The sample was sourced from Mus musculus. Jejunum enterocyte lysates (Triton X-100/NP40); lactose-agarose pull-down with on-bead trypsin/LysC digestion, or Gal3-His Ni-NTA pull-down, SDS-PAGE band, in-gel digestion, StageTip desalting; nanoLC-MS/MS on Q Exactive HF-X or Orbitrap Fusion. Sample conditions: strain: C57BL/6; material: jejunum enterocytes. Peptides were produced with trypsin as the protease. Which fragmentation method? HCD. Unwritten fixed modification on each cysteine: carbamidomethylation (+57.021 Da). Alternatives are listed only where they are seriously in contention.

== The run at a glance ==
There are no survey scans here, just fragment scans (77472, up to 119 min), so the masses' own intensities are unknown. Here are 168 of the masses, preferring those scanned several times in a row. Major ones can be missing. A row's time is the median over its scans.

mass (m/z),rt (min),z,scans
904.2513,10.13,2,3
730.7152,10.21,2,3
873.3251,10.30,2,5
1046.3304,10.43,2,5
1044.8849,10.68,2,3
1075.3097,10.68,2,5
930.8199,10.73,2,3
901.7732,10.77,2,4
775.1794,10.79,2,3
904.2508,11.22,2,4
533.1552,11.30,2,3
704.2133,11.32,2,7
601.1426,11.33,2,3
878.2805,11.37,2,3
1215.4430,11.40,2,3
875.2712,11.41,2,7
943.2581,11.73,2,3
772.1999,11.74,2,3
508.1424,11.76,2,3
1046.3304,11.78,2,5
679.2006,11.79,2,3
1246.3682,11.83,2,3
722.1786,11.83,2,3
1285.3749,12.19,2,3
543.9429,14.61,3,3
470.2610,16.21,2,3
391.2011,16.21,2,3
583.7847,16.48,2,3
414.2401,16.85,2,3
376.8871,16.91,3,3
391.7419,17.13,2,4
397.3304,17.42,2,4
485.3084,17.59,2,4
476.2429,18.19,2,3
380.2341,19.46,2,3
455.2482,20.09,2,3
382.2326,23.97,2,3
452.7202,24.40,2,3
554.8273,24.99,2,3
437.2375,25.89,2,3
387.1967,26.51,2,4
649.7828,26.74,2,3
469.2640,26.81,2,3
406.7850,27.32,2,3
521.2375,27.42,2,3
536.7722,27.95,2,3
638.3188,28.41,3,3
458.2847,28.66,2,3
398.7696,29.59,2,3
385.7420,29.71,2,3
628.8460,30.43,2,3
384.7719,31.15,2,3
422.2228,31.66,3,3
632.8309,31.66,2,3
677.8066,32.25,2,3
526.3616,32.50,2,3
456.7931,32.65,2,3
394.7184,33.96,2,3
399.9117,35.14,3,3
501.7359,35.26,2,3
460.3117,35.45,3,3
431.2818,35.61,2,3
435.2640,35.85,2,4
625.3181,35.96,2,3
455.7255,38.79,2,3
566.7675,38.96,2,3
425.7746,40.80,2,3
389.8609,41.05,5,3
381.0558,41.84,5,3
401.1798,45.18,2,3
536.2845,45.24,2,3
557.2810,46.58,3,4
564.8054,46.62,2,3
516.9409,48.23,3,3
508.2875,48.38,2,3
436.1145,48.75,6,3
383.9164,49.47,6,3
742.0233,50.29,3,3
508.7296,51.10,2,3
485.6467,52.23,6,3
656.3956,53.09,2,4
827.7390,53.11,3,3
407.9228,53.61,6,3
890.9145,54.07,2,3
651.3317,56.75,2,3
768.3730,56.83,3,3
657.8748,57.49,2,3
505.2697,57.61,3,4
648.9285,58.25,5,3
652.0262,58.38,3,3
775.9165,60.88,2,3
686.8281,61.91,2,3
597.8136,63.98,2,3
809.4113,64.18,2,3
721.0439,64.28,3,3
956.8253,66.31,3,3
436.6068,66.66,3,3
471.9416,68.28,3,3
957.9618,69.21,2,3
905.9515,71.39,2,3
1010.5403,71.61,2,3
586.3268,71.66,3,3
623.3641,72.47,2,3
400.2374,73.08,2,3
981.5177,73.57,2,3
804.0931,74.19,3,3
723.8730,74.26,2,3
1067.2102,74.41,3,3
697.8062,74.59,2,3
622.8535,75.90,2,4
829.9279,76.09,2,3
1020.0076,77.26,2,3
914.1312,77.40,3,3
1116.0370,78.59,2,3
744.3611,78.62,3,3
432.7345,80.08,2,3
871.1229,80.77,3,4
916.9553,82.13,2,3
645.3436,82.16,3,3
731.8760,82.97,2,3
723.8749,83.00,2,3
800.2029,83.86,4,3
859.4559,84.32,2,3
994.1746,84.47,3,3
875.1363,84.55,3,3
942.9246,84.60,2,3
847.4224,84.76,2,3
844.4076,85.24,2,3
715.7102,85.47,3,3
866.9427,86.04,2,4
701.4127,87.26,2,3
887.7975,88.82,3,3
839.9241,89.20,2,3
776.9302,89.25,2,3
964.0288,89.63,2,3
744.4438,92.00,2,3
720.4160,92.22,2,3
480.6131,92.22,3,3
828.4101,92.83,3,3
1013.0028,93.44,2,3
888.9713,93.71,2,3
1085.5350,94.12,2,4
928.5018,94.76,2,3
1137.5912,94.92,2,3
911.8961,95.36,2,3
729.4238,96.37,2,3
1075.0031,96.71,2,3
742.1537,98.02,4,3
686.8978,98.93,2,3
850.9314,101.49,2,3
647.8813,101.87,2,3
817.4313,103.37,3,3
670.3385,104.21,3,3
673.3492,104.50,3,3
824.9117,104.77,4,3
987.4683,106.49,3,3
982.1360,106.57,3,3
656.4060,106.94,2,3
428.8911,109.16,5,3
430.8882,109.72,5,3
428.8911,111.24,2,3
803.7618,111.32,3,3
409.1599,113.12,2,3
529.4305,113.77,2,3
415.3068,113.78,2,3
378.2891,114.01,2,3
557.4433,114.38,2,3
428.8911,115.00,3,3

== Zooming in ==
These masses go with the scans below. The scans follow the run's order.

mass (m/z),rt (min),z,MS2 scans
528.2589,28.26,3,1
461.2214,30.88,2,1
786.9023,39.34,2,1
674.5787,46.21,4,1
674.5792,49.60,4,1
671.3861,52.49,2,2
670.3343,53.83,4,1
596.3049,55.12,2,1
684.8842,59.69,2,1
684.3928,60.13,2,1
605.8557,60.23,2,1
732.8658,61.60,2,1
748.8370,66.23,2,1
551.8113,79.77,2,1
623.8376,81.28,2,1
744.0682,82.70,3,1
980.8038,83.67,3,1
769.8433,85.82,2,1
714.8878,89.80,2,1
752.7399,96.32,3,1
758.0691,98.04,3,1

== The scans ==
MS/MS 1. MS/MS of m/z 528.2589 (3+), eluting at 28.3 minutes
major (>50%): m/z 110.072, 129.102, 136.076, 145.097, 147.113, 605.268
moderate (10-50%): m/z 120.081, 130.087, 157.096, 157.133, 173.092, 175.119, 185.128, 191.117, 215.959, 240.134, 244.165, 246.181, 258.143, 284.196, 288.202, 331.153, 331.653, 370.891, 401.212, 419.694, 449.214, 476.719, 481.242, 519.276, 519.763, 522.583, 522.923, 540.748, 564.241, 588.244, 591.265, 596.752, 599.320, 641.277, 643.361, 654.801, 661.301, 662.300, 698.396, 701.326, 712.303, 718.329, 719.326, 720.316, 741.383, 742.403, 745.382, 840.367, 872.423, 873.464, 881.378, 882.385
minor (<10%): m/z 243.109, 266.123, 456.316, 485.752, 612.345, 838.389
Candidate: [+42.0106]-RMEELHNQEVQK
Confidence in the match: 0.55
Alternative assignments: none of these [0.45]
Peak assignments: 129.10 (y1-18) | 110.07 (Imm-H) | 605.27 (b9(2+)) | 147.11 (y1) | 130.09 (y1-17) | 701.33 (b5) | 540.75 (b8(2+)) | 588.24 (b4) | 654.80 (b10(2+)) | 522.92 (precursor-17(3+) iso1) | 745.38 (y6) | 522.58 (precursor-17(3+)) | 258.14 (y2-17) | 476.72 (b7(2+)) | 596.75 (b9-17(2+)) | 419.69 (b6(2+)) | 838.39 (b6)

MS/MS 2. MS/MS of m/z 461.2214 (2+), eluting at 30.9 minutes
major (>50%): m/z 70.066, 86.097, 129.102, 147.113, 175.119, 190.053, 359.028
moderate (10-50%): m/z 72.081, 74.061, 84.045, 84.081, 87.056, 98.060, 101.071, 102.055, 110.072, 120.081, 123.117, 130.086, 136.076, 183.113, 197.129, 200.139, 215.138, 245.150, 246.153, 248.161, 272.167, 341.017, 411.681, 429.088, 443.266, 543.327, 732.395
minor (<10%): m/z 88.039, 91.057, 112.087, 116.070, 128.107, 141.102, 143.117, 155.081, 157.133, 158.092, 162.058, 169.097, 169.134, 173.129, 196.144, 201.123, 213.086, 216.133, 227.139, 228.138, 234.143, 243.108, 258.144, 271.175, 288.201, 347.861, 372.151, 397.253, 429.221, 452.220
Candidate: [+42.0106]-M[+15.9949]ENQLTK
Confidence in the match: 0.95
Peak assignments: 86.10 (Imm-L/I) | 129.10 (y1-18) | 147.11 (y1) | 190.05 (b1) | 84.08 (Imm-K-17) | 130.09 (y1-17) | 248.16 (y2) | 84.05 (Imm-E-18) | 102.06 (Imm-E) | 87.06 (Imm-N) | 101.07 (Imm-Q) | 74.06 (Imm-T) | 732.40 (y6) | 429.22 (precursor-64(2+)) | 372.15 (internal-ENQ) | 162.06 (a1) | 452.22 (precursor-18(2+))

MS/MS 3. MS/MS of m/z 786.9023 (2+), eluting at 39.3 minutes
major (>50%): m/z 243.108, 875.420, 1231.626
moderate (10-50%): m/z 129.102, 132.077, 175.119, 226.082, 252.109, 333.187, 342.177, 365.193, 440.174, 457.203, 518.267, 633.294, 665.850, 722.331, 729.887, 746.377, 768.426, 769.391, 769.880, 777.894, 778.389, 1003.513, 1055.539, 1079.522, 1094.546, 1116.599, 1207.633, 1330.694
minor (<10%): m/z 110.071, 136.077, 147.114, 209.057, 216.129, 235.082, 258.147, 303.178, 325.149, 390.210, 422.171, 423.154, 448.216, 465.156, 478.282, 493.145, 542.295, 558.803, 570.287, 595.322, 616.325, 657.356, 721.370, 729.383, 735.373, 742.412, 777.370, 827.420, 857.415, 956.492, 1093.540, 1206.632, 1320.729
Candidate: NQVDLKELDQSQR
Confidence in the match: 0.99
Peak assignments: 243.11 (b2) | 875.42 (y7) | 1231.63 (y10) | 778.39 (precursor-17(2+)) | 518.27 (y4) | 1003.51 (y8) | 457.20 (b4) | 1330.69 (y11) | 746.38 (y6) | 175.12 (y1) | 1116.60 (y9) | 342.18 (b3) | 226.08 (b2-17) | 633.29 (y5) | 777.89 (precursor-18(2+)) | 665.85 (y11(2+)) | 440.17 (b4-17) | 1055.54 (b9) | 729.89 (y12(2+)) | 570.29 (b5) | 390.21 (y3) | 325.15 (b3-17) | 721.37 (y12-17(2+)) | 827.42 (b7) | 857.42 (y7-18) | 558.80 (y9(2+)) | 542.30 (a5) | 303.18 (y2) | 258.15 (internal-KE)

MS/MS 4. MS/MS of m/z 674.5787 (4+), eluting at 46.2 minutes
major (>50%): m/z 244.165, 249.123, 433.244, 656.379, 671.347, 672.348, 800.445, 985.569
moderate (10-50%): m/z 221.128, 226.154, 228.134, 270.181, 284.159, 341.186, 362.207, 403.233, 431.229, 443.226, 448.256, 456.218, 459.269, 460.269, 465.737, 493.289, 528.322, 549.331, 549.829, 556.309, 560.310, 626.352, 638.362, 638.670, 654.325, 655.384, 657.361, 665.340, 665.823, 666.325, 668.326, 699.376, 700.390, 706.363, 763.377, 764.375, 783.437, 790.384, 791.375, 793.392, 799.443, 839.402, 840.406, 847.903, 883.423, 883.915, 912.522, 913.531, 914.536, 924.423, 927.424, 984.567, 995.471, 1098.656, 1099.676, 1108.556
Candidate: KENALVQM[+15.9949]ADGSQAQLAMSHLN[+0.9840]GHK
Confidence in the match: 0.95
Peak assignments: 556.31 (b5) | 655.38 (b6) | 783.44 (b7) | 995.47 (y9) | 654.33 (y12(2+)) | 456.22 (y4) | 790.38 (y15(2+)) | 847.90 (y16(2+)) | 1108.56 (y10) | 793.39 (y7) | 924.42 (y8) | 638.36 (b6-17) | 465.74 (b8(2+)) | 443.23 (b4) | 883.42 (y17(2+)) | 706.36 (y6) | 839.40 (y16-17(2+))

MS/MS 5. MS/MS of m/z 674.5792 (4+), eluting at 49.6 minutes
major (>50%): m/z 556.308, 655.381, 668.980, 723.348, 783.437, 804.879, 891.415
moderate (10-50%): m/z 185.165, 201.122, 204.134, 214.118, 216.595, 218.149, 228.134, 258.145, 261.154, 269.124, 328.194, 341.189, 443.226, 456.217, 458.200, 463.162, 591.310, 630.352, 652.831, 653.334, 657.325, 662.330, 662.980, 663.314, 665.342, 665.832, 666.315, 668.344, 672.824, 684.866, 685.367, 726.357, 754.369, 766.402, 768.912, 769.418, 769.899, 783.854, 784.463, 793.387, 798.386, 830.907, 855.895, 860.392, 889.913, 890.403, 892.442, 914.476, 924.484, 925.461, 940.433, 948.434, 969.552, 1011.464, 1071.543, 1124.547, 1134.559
The same precursor as scan 4, but 3 min later. A modification may sit on another residue here, which would move the fragments between the two sites. The peaks in common include scan 4's b4, b5, b6, b7, y4 and y7.
Candidate: KENALVQMADGSQAQLAM[+15.9949]SHLN[+0.9840]GHK
Confidence in the match: 0.95
Peak assignments: 783.44 (b7) | 556.31 (b5) | 655.38 (b6) | 891.42 (y17(2+)) | 456.22 (y4) | 662.33 (y12(2+)) | 855.90 (y16(2+)) | 793.39 (y7) | 1011.46 (y9) | 914.48 (b8) | 798.39 (y15(2+)) | 766.40 (b7-17) | 653.33 (y12-18(2+)) | 948.43 (y18-17(2+)) | 341.19 (y3) | 1124.55 (y10) | 940.43 (y8) | 443.23 (b4) | 726.36 (y13(2+)) | 328.19 (b6(2+)) | 258.15 (b2)

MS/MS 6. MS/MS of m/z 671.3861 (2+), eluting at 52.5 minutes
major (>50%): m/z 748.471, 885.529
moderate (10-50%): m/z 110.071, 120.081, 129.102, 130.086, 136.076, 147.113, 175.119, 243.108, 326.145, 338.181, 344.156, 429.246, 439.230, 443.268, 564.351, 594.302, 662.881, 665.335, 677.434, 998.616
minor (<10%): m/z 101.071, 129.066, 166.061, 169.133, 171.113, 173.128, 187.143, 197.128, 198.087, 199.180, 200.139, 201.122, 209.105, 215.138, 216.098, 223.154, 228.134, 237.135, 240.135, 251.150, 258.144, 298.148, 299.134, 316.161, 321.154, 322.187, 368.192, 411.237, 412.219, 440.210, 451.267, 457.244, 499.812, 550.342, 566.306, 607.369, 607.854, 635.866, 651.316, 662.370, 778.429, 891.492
Candidate: AGNTIHAILLYR
Confidence in the match: 0.99
Peak assignments: 885.53 (y7) | 748.47 (y6) | 443.27 (y7(2+)) | 175.12 (y1) | 110.07 (Imm-H) | 136.08 (Imm-Y) | 326.15 (b4-18) | 344.16 (b4) | 677.43 (y5) | 564.35 (y4) | 998.62 (y8) | 243.11 (b3) | 439.23 (b5-18) | 594.30 (b6) | 665.34 (b7) | 338.18 (y2) | 429.25 (a5) | 451.27 (y3) | 216.10 (internal-NT) | 566.31 (a6) | 209.11 (internal-HA) | 251.15 (internal-IH) | 316.16 (a4) | 197.13 (internal-TI-18) | 499.81 (y8(2+)) | 635.87 (y11(2+)) | 129.07 (b2) | 101.07 (a2) | 321.15 (y2-17) | 457.24 (b5) | 440.21 (b5-17) | 187.14 (internal-TI-28) | 223.15 (internal-IH-28) | 322.19 (internal-IHA) | 198.09 (internal-NT-18) | 215.14 (internal-TI)

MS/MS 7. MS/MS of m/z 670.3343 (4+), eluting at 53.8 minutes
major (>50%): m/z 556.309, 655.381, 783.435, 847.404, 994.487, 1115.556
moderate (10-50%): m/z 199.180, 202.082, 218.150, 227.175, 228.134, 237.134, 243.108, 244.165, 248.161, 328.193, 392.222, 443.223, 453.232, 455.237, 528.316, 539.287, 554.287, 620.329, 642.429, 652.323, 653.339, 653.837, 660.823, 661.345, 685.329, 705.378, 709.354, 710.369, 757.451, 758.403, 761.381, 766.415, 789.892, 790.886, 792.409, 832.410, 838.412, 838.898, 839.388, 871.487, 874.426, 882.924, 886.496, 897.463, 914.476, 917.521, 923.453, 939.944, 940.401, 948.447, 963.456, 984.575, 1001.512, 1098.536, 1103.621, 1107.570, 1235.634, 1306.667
Compared with scan 4, the neutral mass is about 16.98 Da lighter. Recurring here: scan 4's b4, b5, b6 and b7.
Candidate: KENALVQMADGSQAQLAMSHLNGHK
Confidence in the match: 0.99
Peak assignments: 783.44 (b7) | 556.31 (b5) | 655.38 (b6) | 994.49 (y9) | 847.40 (y16(2+)) | 923.45 (y8) | 882.92 (y17(2+)) | 789.89 (y15(2+)) | 1107.57 (y10) | 792.41 (y7) | 528.32 (a5) | 328.19 (b6(2+)) | 653.84 (y12(2+)) | 228.13 (internal-VQ) | 761.38 (y14(2+)) | 914.48 (b8) | 948.45 (y18(2+)) | 443.22 (b4) | 838.90 (y16-17(2+)) | 705.38 (y6) | 1306.67 (y12) | 455.24 (y4) | 766.42 (b7-17) | 1235.63 (y11) | 709.35 (y13-17(2+)) | 392.22 (b7(2+)) | 539.29 (b5-17) | 554.29 (y10(2+))

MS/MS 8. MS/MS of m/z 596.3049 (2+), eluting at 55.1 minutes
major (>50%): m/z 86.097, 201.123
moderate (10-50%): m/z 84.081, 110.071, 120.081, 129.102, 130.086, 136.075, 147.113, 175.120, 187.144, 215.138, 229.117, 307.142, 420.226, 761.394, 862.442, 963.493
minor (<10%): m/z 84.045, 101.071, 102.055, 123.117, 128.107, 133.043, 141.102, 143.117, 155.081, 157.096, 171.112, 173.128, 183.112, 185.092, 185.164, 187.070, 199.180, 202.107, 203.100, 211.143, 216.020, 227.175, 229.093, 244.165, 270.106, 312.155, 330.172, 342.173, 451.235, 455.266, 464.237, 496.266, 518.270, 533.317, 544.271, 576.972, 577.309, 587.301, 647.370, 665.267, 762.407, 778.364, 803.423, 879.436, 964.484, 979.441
Candidate: DLTTNNILCK
Confidence in the match: 0.99
Peak assignments: 201.12 (a2) | 86.10 (Imm-L/I) | 129.10 (y1-18) | 307.14 (y2) | 147.11 (y1) | 229.12 (b2) | 420.23 (y3) | 187.14 (internal-LT-28) | 761.39 (y6) | 130.09 (y1-17) | 963.49 (y8) | 862.44 (y7) | 84.08 (Imm-K-17) | 215.14 (internal-LT) | 185.09 (internal-TT-18) | 199.18 (internal-IL-28) | 133.04 (Imm-C(cam)) | 312.16 (b3-18) | 203.10 (internal-TT) | 587.30 (precursor-18(2+)) | 533.32 (y4) | 229.09 (internal-NN) | 227.18 (internal-IL)

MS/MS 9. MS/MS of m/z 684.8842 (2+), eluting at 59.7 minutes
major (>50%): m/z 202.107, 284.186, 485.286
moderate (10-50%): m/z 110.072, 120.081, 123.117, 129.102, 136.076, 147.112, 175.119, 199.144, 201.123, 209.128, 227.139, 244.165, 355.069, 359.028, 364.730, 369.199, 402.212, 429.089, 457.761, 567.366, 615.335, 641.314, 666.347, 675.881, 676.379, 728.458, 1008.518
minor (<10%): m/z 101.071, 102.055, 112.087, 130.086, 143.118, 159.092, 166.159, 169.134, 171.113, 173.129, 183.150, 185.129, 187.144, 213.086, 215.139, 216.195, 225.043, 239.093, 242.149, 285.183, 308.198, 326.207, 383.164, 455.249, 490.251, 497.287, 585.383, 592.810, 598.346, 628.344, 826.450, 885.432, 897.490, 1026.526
Candidate: [+26.0157]-LSVEADINGLRR
Confidence in the match: 0.90
Peak assignments: 175.12 (y1) | 364.73 (y6(2+)) | 227.14 (b2) | 676.38 (precursor-18(2+) iso1) | 641.31 (b6) | 457.76 (y8(2+)) | 675.88 (precursor-18(2+)) | 199.14 (a2) | 209.13 (b2-18) | 728.46 (y6) | 615.34 (y11(2+)) | 455.25 (b4) | 308.20 (b3-18) | 1026.53 (y9-17) | 897.49 (y8-17) | 826.45 (y7-17) | 598.35 (y5-17) | 326.21 (b3) | 102.06 (Imm-E) | 112.09 (Imm-R-17)

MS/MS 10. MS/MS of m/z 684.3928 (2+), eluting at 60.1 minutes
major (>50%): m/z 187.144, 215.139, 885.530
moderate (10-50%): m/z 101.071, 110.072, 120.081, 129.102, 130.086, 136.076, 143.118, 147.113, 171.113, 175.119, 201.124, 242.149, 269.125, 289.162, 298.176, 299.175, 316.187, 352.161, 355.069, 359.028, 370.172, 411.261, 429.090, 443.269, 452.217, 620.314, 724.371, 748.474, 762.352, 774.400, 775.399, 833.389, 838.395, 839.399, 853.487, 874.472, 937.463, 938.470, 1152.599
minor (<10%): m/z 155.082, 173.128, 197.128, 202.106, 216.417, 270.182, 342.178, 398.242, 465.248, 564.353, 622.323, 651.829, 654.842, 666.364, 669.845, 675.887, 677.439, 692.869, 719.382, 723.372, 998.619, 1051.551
Compared with scan 6, the neutral mass is about 26.01 Da heavier. Recurring here: that scan's y1, y4, y5, y6, y7, y7(2+) and y8. Moved by the same mass: scan 6's b2 to 155.08, b3 to 269.13, b4 to 370.17, b6 to 620.31.
Candidate: [+26.0157]-AGNTIHAILLYR
Confidence in the match: 0.85
Alternative assignments: none of these [0.15]
Peak assignments: 885.53 (y7) | 136.08 (Imm-Y) | 175.12 (y1) | 110.07 (Imm-H) | 370.17 (b4) | 748.47 (y6) | 352.16 (b4-18) | 443.27 (y7(2+)) | 620.31 (b6) | 269.13 (b3) | 342.18 (a4) | 998.62 (y8) | 465.25 (b5-18) | 677.44 (y5) | 675.89 (precursor-17(2+)) | 155.08 (b2) | 564.35 (y4)

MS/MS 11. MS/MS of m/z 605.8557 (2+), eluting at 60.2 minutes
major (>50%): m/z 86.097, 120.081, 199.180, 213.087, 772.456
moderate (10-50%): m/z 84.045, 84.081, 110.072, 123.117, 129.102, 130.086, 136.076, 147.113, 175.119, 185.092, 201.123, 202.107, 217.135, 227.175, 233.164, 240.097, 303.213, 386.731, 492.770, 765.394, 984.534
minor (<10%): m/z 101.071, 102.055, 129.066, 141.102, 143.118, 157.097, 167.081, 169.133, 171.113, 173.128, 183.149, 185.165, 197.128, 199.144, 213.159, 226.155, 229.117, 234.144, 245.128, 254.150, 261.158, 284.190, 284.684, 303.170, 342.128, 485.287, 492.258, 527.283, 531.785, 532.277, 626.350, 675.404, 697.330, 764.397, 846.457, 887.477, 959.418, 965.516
Candidate: LLPDPSSAALVK
Confidence in the match: 0.99
Peak assignments: 86.10 (Imm-L/I) | 199.18 (a2) | 772.46 (y8) | 386.73 (y8(2+)) | 129.10 (y1-18) | 492.77 (y10(2+)) | 147.11 (y1) | 84.08 (Imm-K-17) | 227.18 (b2) | 984.53 (y10) | 130.09 (y1-17) | 887.48 (y9) | 527.28 (internal-PSSAAL) | 675.40 (y7)

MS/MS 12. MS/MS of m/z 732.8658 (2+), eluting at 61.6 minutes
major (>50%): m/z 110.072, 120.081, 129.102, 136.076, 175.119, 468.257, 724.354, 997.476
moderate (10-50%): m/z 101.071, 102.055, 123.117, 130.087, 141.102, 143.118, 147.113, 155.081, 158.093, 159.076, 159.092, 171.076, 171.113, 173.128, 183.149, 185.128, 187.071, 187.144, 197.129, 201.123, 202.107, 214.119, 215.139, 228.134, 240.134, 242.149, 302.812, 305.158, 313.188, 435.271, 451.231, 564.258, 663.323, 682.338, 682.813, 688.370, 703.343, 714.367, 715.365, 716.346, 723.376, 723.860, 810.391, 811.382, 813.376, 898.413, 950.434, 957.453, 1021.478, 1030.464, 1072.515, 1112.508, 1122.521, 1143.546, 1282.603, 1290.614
Candidate: [+26.0157]-RGLDVSSCEIFR
Confidence in the match: 0.85
Alternative assignments: none of these [0.15]
Peak assignments: 175.12 (y1) | 120.08 (Imm-F) | 468.26 (b4) | 724.35 (y5) | 997.48 (y8) | 1030.46 (b9) | 723.86 (precursor-18(2+)) | 898.41 (y7) | 451.23 (b4-17) | 305.16 (y2-17) | 723.38 (b7-18) | 811.38 (y6) | 1282.60 (y11) | 102.06 (Imm-E) | 435.27 (y3) | 158.09 (y1-17) | 1112.51 (y9) | 1143.55 (b10) | 1290.61 (b11)

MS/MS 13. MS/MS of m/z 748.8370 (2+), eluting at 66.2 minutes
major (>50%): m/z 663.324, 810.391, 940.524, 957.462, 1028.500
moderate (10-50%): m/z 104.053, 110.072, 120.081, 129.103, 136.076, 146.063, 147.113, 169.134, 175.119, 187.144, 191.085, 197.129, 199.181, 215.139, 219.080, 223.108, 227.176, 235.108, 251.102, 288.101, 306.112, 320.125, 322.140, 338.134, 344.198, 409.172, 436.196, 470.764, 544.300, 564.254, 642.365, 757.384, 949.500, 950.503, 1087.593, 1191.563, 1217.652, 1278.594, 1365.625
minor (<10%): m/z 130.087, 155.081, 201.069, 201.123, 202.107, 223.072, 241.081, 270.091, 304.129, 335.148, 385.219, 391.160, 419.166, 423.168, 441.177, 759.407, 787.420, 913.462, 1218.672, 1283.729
Candidate: MSSYAFFVQTCR
Confidence in the match: 0.99
Peak assignments: 957.46 (y7) | 810.39 (y6) | 1028.50 (y8) | 663.32 (y5) | 564.25 (y4) | 288.10 (b3-18) | 136.08 (Imm-Y) | 120.08 (Imm-F) | 175.12 (y1) | 223.11 (internal-SY-28) | 219.08 (b2) | 436.20 (y3) | 191.09 (a2) | 1191.56 (y9) | 251.10 (internal-SY) | 409.17 (internal-SSYA) | 104.05 (Imm-M) | 1278.59 (y10) | 320.13 (internal-SSY-18) | 322.14 (internal-SYA) | 306.11 (b3) | 338.13 (internal-SSY) | 235.11 (internal-YA) | 1365.63 (y11) | 304.13 (internal-SYA-18) | 201.07 (b2-18) | 335.15 (y2) | 419.17 (y3-17)

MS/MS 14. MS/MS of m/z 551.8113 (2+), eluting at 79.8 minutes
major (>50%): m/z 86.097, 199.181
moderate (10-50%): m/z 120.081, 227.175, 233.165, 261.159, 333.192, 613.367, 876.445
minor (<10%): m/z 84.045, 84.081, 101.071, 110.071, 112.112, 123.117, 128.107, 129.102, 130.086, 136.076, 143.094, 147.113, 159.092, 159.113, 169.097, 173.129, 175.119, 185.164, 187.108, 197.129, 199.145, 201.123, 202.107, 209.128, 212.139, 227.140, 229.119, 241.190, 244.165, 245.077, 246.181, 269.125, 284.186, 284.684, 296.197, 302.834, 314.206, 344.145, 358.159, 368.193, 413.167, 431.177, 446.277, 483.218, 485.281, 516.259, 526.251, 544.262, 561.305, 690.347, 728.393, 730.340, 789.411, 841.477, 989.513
Candidate: LISVEDLWK
Confidence in the match: 0.99
Peak assignments: 86.10 (Imm-L/I) | 199.18 (a2) | 876.45 (y7) | 227.18 (b2) | 333.19 (y2) | 431.18 (internal-SVED) | 147.11 (y1) | 129.10 (y1-18) | 84.08 (Imm-K-17) | 690.35 (y5) | 446.28 (y3) | 159.09 (Imm-W) | 201.12 (internal-IS) | 159.11 (internal-SV-28) | 561.31 (y4) | 187.11 (internal-SV) | 130.09 (y1-17) | 789.41 (y6) | 296.20 (b3-18) | 229.12 (internal-VE) | 358.16 (internal-EDL) | 245.08 (internal-ED) | 84.05 (Imm-E-18) | 989.51 (y8) | 314.21 (b3) | 173.13 (internal-IS-28) | 169.10 (internal-SV-18) | 344.15 (internal-VED)

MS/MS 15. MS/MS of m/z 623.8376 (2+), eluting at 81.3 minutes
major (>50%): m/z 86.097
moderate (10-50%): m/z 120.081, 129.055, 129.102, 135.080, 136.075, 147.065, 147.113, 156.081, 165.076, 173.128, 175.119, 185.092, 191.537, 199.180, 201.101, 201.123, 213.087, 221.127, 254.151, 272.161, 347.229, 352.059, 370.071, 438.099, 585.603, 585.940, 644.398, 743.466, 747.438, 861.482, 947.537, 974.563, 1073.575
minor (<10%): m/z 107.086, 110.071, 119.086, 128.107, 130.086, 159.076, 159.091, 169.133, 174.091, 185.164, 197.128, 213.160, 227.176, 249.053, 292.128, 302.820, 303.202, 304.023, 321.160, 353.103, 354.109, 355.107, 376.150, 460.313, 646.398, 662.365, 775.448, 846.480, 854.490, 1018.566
Candidate: [+26.0157]-DAYQVILDGVK
Confidence in the match: 0.70
Alternative assignments: none of these [0.30]
Peak assignments: 86.10 (Imm-L/I) | 213.09 (b2) | 185.09 (a2) | 136.08 (Imm-Y) | 129.10 (y1-18) | 147.11 (y1) | 743.47 (y7) | 644.40 (y6) | 130.09 (y1-17) | 303.20 (y3) | 376.15 (b3) | 854.49 (y8-17)

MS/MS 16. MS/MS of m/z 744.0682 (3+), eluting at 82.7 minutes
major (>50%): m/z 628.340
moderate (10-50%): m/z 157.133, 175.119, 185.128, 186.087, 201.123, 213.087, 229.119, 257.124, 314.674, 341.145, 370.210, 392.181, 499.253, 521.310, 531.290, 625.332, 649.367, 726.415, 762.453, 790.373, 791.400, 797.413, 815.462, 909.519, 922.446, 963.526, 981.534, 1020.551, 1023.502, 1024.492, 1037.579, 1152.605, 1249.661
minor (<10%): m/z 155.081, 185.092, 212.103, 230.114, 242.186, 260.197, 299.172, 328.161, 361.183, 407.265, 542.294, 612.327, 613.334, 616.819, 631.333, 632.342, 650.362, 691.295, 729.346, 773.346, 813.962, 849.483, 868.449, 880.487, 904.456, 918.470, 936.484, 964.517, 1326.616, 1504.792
Candidate: IAGQLKDPGTPDQFLQNFLK
Confidence in the match: 0.99
Peak assignments: 981.53 (b10) | 762.45 (y6) | 909.52 (y7) | 625.33 (y10(2+)) | 1249.66 (y10) | 649.37 (y5) | 726.42 (b7) | 531.29 (b11-17(2+)) | 185.13 (b2) | 341.15 (internal-PDQ) | 157.13 (a2) | 1152.61 (y9) | 370.21 (b4) | 963.53 (b10-18) | 1037.58 (y8) | 521.31 (y4) | 1020.55 (y8-17) | 257.12 (internal-AGQ) | 880.49 (b9) | 632.34 (y5-17) | 1504.79 (y13) | 260.20 (y2) | 964.52 (b10-17) | 616.82 (y10-17(2+)) | 242.19 (y2-18) | 407.27 (y3) | 299.17 (internal-GQL)
Probably co-isolated: DLYANNVLSGGTTMYPGIADR [z=3] - 175.12 (y1) | 229.12 (b2) | 361.18 (y3) | 392.18 (b3) | 628.34 (y6) | 790.37 (b7) | 791.40 (y7) | 922.45 (y8)

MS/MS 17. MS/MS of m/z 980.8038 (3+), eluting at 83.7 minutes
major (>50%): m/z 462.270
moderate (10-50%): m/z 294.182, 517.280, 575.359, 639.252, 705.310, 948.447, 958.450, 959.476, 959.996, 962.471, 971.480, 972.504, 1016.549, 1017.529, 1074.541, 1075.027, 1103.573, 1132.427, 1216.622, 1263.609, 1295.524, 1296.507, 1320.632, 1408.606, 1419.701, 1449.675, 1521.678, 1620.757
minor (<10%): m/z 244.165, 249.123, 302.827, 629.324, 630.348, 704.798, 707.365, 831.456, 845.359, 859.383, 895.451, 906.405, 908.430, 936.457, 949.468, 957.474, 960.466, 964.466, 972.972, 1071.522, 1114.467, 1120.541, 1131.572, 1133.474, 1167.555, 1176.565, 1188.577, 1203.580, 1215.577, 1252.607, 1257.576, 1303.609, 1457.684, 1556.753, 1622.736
Candidate: RFDFM[+15.9949]GTCTYLLVGSCGQNAALPAFK
Confidence in the match: 0.90
Peak assignments: 462.27 (y4) | 1320.63 (y13) | 1408.61 (b11) | 1295.52 (b10) | 1620.76 (b13) | 1016.55 (y10) | 1521.68 (b12) | 1419.70 (y14) | 294.18 (y2) | 1263.61 (y12) | 639.25 (b10-18(2+)) | 575.36 (y5) | 1176.57 (y11) | 704.80 (b11(2+)) | 1457.68 (b12-64) | 831.46 (y8) | 1303.61 (y13-17) | 1556.75 (b13-64) | 1252.61 (y23-18(2+))

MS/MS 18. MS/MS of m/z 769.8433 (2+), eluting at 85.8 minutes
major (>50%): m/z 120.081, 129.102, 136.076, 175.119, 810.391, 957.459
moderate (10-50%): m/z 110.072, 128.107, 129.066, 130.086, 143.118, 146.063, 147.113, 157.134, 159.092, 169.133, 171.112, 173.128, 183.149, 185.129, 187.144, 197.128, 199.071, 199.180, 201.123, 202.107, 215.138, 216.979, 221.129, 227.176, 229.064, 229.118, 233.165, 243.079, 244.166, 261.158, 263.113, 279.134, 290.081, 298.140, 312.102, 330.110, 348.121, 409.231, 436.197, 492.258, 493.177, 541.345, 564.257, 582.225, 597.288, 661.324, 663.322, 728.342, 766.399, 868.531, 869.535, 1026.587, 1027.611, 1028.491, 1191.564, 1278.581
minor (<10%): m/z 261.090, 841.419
Against scan 13, this peptide measures about 42.01 Da heavier. The peaks in common include scan 13's y3, y4, y5, y6, y7, y8, y9 and y10. Shifted by that mass: scan 13's b2 to 261.09, b3 to 348.12.
Candidate: [+26.0157]-M[+15.9949]SSYAFFVQTCR
Confidence in the match: 0.85
Alternative assignments: none of these [0.15]
Peak assignments: 120.08 (Imm-F) | 136.08 (Imm-Y) | 957.46 (y7) | 810.39 (y6) | 175.12 (y1) | 663.32 (y5) | 1028.49 (y8) | 330.11 (b3-18) | 146.06 (a1) | 564.26 (y4) | 1278.58 (y10) | 243.08 (b2-18) | 1191.56 (y9) | 348.12 (b3) | 582.23 (b5) | 436.20 (y3) | 493.18 (b4-18) | 261.09 (b2)

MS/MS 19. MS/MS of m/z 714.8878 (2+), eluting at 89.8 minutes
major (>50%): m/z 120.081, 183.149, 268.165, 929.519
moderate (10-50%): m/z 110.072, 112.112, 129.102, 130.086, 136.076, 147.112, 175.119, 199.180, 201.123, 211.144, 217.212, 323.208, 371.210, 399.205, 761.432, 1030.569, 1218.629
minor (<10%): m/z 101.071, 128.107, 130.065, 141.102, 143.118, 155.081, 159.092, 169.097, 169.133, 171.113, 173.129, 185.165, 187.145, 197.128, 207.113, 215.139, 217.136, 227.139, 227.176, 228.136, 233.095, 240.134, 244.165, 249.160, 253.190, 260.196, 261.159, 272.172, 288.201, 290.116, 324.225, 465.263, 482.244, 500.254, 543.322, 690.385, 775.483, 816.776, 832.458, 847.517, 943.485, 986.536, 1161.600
Candidate: [+26.0157]-ALGMTPAAFSALPR
Confidence in the match: 0.80
Alternative assignments: none of these [0.20]
Peak assignments: 929.52 (y9) | 183.15 (a2) | 268.17 (b3) | 120.08 (Imm-F) | 211.14 (b2) | 1218.63 (y12) | 175.12 (y1) | 1030.57 (y10) | 399.21 (b4) | 371.21 (a4) | 761.43 (y7) | 171.11 (internal-LG) | 500.25 (b5) | 143.12 (internal-LG-28) | 272.17 (y2) | 482.24 (b5-18) | 832.46 (y8) | 290.12 (internal-GMT) | 690.39 (y6) | 543.32 (y5) | 465.26 (y9(2+)) | 169.10 (internal-PA) | 240.13 (internal-PAA) | 1161.60 (y11) | 141.10 (internal-PA-28) | 233.10 (internal-MT)

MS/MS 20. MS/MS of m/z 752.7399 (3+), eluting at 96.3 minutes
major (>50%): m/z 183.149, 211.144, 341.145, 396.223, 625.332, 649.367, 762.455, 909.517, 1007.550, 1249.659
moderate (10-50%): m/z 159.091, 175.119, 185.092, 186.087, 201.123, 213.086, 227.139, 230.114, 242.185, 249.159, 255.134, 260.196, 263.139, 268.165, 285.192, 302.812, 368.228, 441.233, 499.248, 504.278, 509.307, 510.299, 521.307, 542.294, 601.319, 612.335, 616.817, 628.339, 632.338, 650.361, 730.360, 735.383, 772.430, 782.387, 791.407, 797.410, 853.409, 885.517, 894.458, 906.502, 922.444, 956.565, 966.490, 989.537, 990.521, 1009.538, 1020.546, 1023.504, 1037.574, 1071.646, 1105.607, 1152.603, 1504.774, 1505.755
Against scan 16, this peptide measures about 26.02 Da heavier. Shared peaks include that scan's y5, y6, y7, y8, y9, y10, y10(2+) and y13. Moved by the same mass: that scan's b2 to 211.14, b4 to 396.22, b9 to 906.50, b10 to 1007.55.
Candidate: [+26.0157]-IAGQLKDPGTPDQFLQNFLK
Confidence in the match: 0.85
Alternative assignments: none of these [0.15]
Peak assignments: 183.15 (a2) | 1007.55 (b10) | 211.14 (b2) | 1249.66 (y10) | 909.52 (y7) | 762.46 (y6) | 396.22 (b4) | 625.33 (y10(2+)) | 341.15 (internal-PDQ) | 649.37 (y5) | 1152.60 (y9) | 213.09 (internal-DP) | 1037.57 (y8) | 521.31 (y4) | 989.54 (b10-18) | 1020.55 (y8-17) | 509.31 (b5) | 632.34 (y5-17) | 504.28 (b10(2+)) | 260.20 (y2) | 1504.77 (y13) | 601.32 (b12-18(2+)) | 906.50 (b9) | 990.52 (b10-17) | 616.82 (y10-17(2+)) | 185.09 (internal-DP-28) | 268.17 (b3) | 368.23 (a4) | 186.09 (internal-GQ) | 242.19 (y2-18)

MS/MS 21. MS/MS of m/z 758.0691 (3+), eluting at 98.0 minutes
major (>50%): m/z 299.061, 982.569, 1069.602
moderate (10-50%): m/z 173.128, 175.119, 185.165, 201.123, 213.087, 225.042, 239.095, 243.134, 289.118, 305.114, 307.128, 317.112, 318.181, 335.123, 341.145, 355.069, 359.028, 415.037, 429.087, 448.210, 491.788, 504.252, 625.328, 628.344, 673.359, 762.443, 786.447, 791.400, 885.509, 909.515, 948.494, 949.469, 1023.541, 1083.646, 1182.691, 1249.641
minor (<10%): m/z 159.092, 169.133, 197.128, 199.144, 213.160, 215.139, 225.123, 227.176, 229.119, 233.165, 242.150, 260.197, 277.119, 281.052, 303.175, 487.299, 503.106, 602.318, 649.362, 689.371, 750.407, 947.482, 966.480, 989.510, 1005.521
Candidate: [+42.0106]-IAGQLKDPGTPDQFLQNFLK
Confidence in the match: 0.25
Alternative assignments: none of these [0.75]
Peak assignments: 1023.54 (b10) | 762.44 (y6) | 625.33 (y10(2+)) | 1249.64 (y10) | 909.52 (y7) | 649.36 (y5) | 199.14 (a2) | 260.20 (y2) | 750.41 (b7-18) | 1005.52 (b10-18)

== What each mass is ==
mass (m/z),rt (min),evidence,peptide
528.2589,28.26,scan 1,[+42.0106]-RMEELHNQEVQK (uncertain)
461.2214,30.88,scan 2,[+42.0106]-M[+15.9949]ENQLTK
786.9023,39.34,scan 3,NQVDLKELDQSQR
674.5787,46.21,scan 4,KENALVQM[+15.9949]ADGSQAQLAMSHLN[+0.9840]GHK
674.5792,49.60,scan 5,KENALVQMADGSQAQLAM[+15.9949]SHLN[+0.9840]GHK
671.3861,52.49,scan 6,AGNTIHAILLYR
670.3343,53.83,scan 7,KENALVQMADGSQAQLAMSHLNGHK
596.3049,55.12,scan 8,DLTTNNILCK
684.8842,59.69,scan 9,[+26.0157]-LSVEADINGLRR
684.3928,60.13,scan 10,[+26.0157]-AGNTIHAILLYR
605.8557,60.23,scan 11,LLPDPSSAALVK
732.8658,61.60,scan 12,[+26.0157]-RGLDVSSCEIFR
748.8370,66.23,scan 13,MSSYAFFVQTCR
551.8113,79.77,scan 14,LISVEDLWK
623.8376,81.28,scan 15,[+26.0157]-DAYQVILDGVK (uncertain)
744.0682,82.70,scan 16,IAGQLKDPGTPDQFLQNFLK
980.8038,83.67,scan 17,RFDFM[+15.9949]GTCTYLLVGSCGQNAALPAFK
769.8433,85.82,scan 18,[+26.0157]-M[+15.9949]SSYAFFVQTCR
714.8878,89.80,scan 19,[+26.0157]-ALGMTPAAFSALPR (uncertain)
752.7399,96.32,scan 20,[+26.0157]-IAGQLKDPGTPDQFLQNFLK
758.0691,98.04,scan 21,[+42.0106]-IAGQLKDPGTPDQFLQNFLK (only a guess)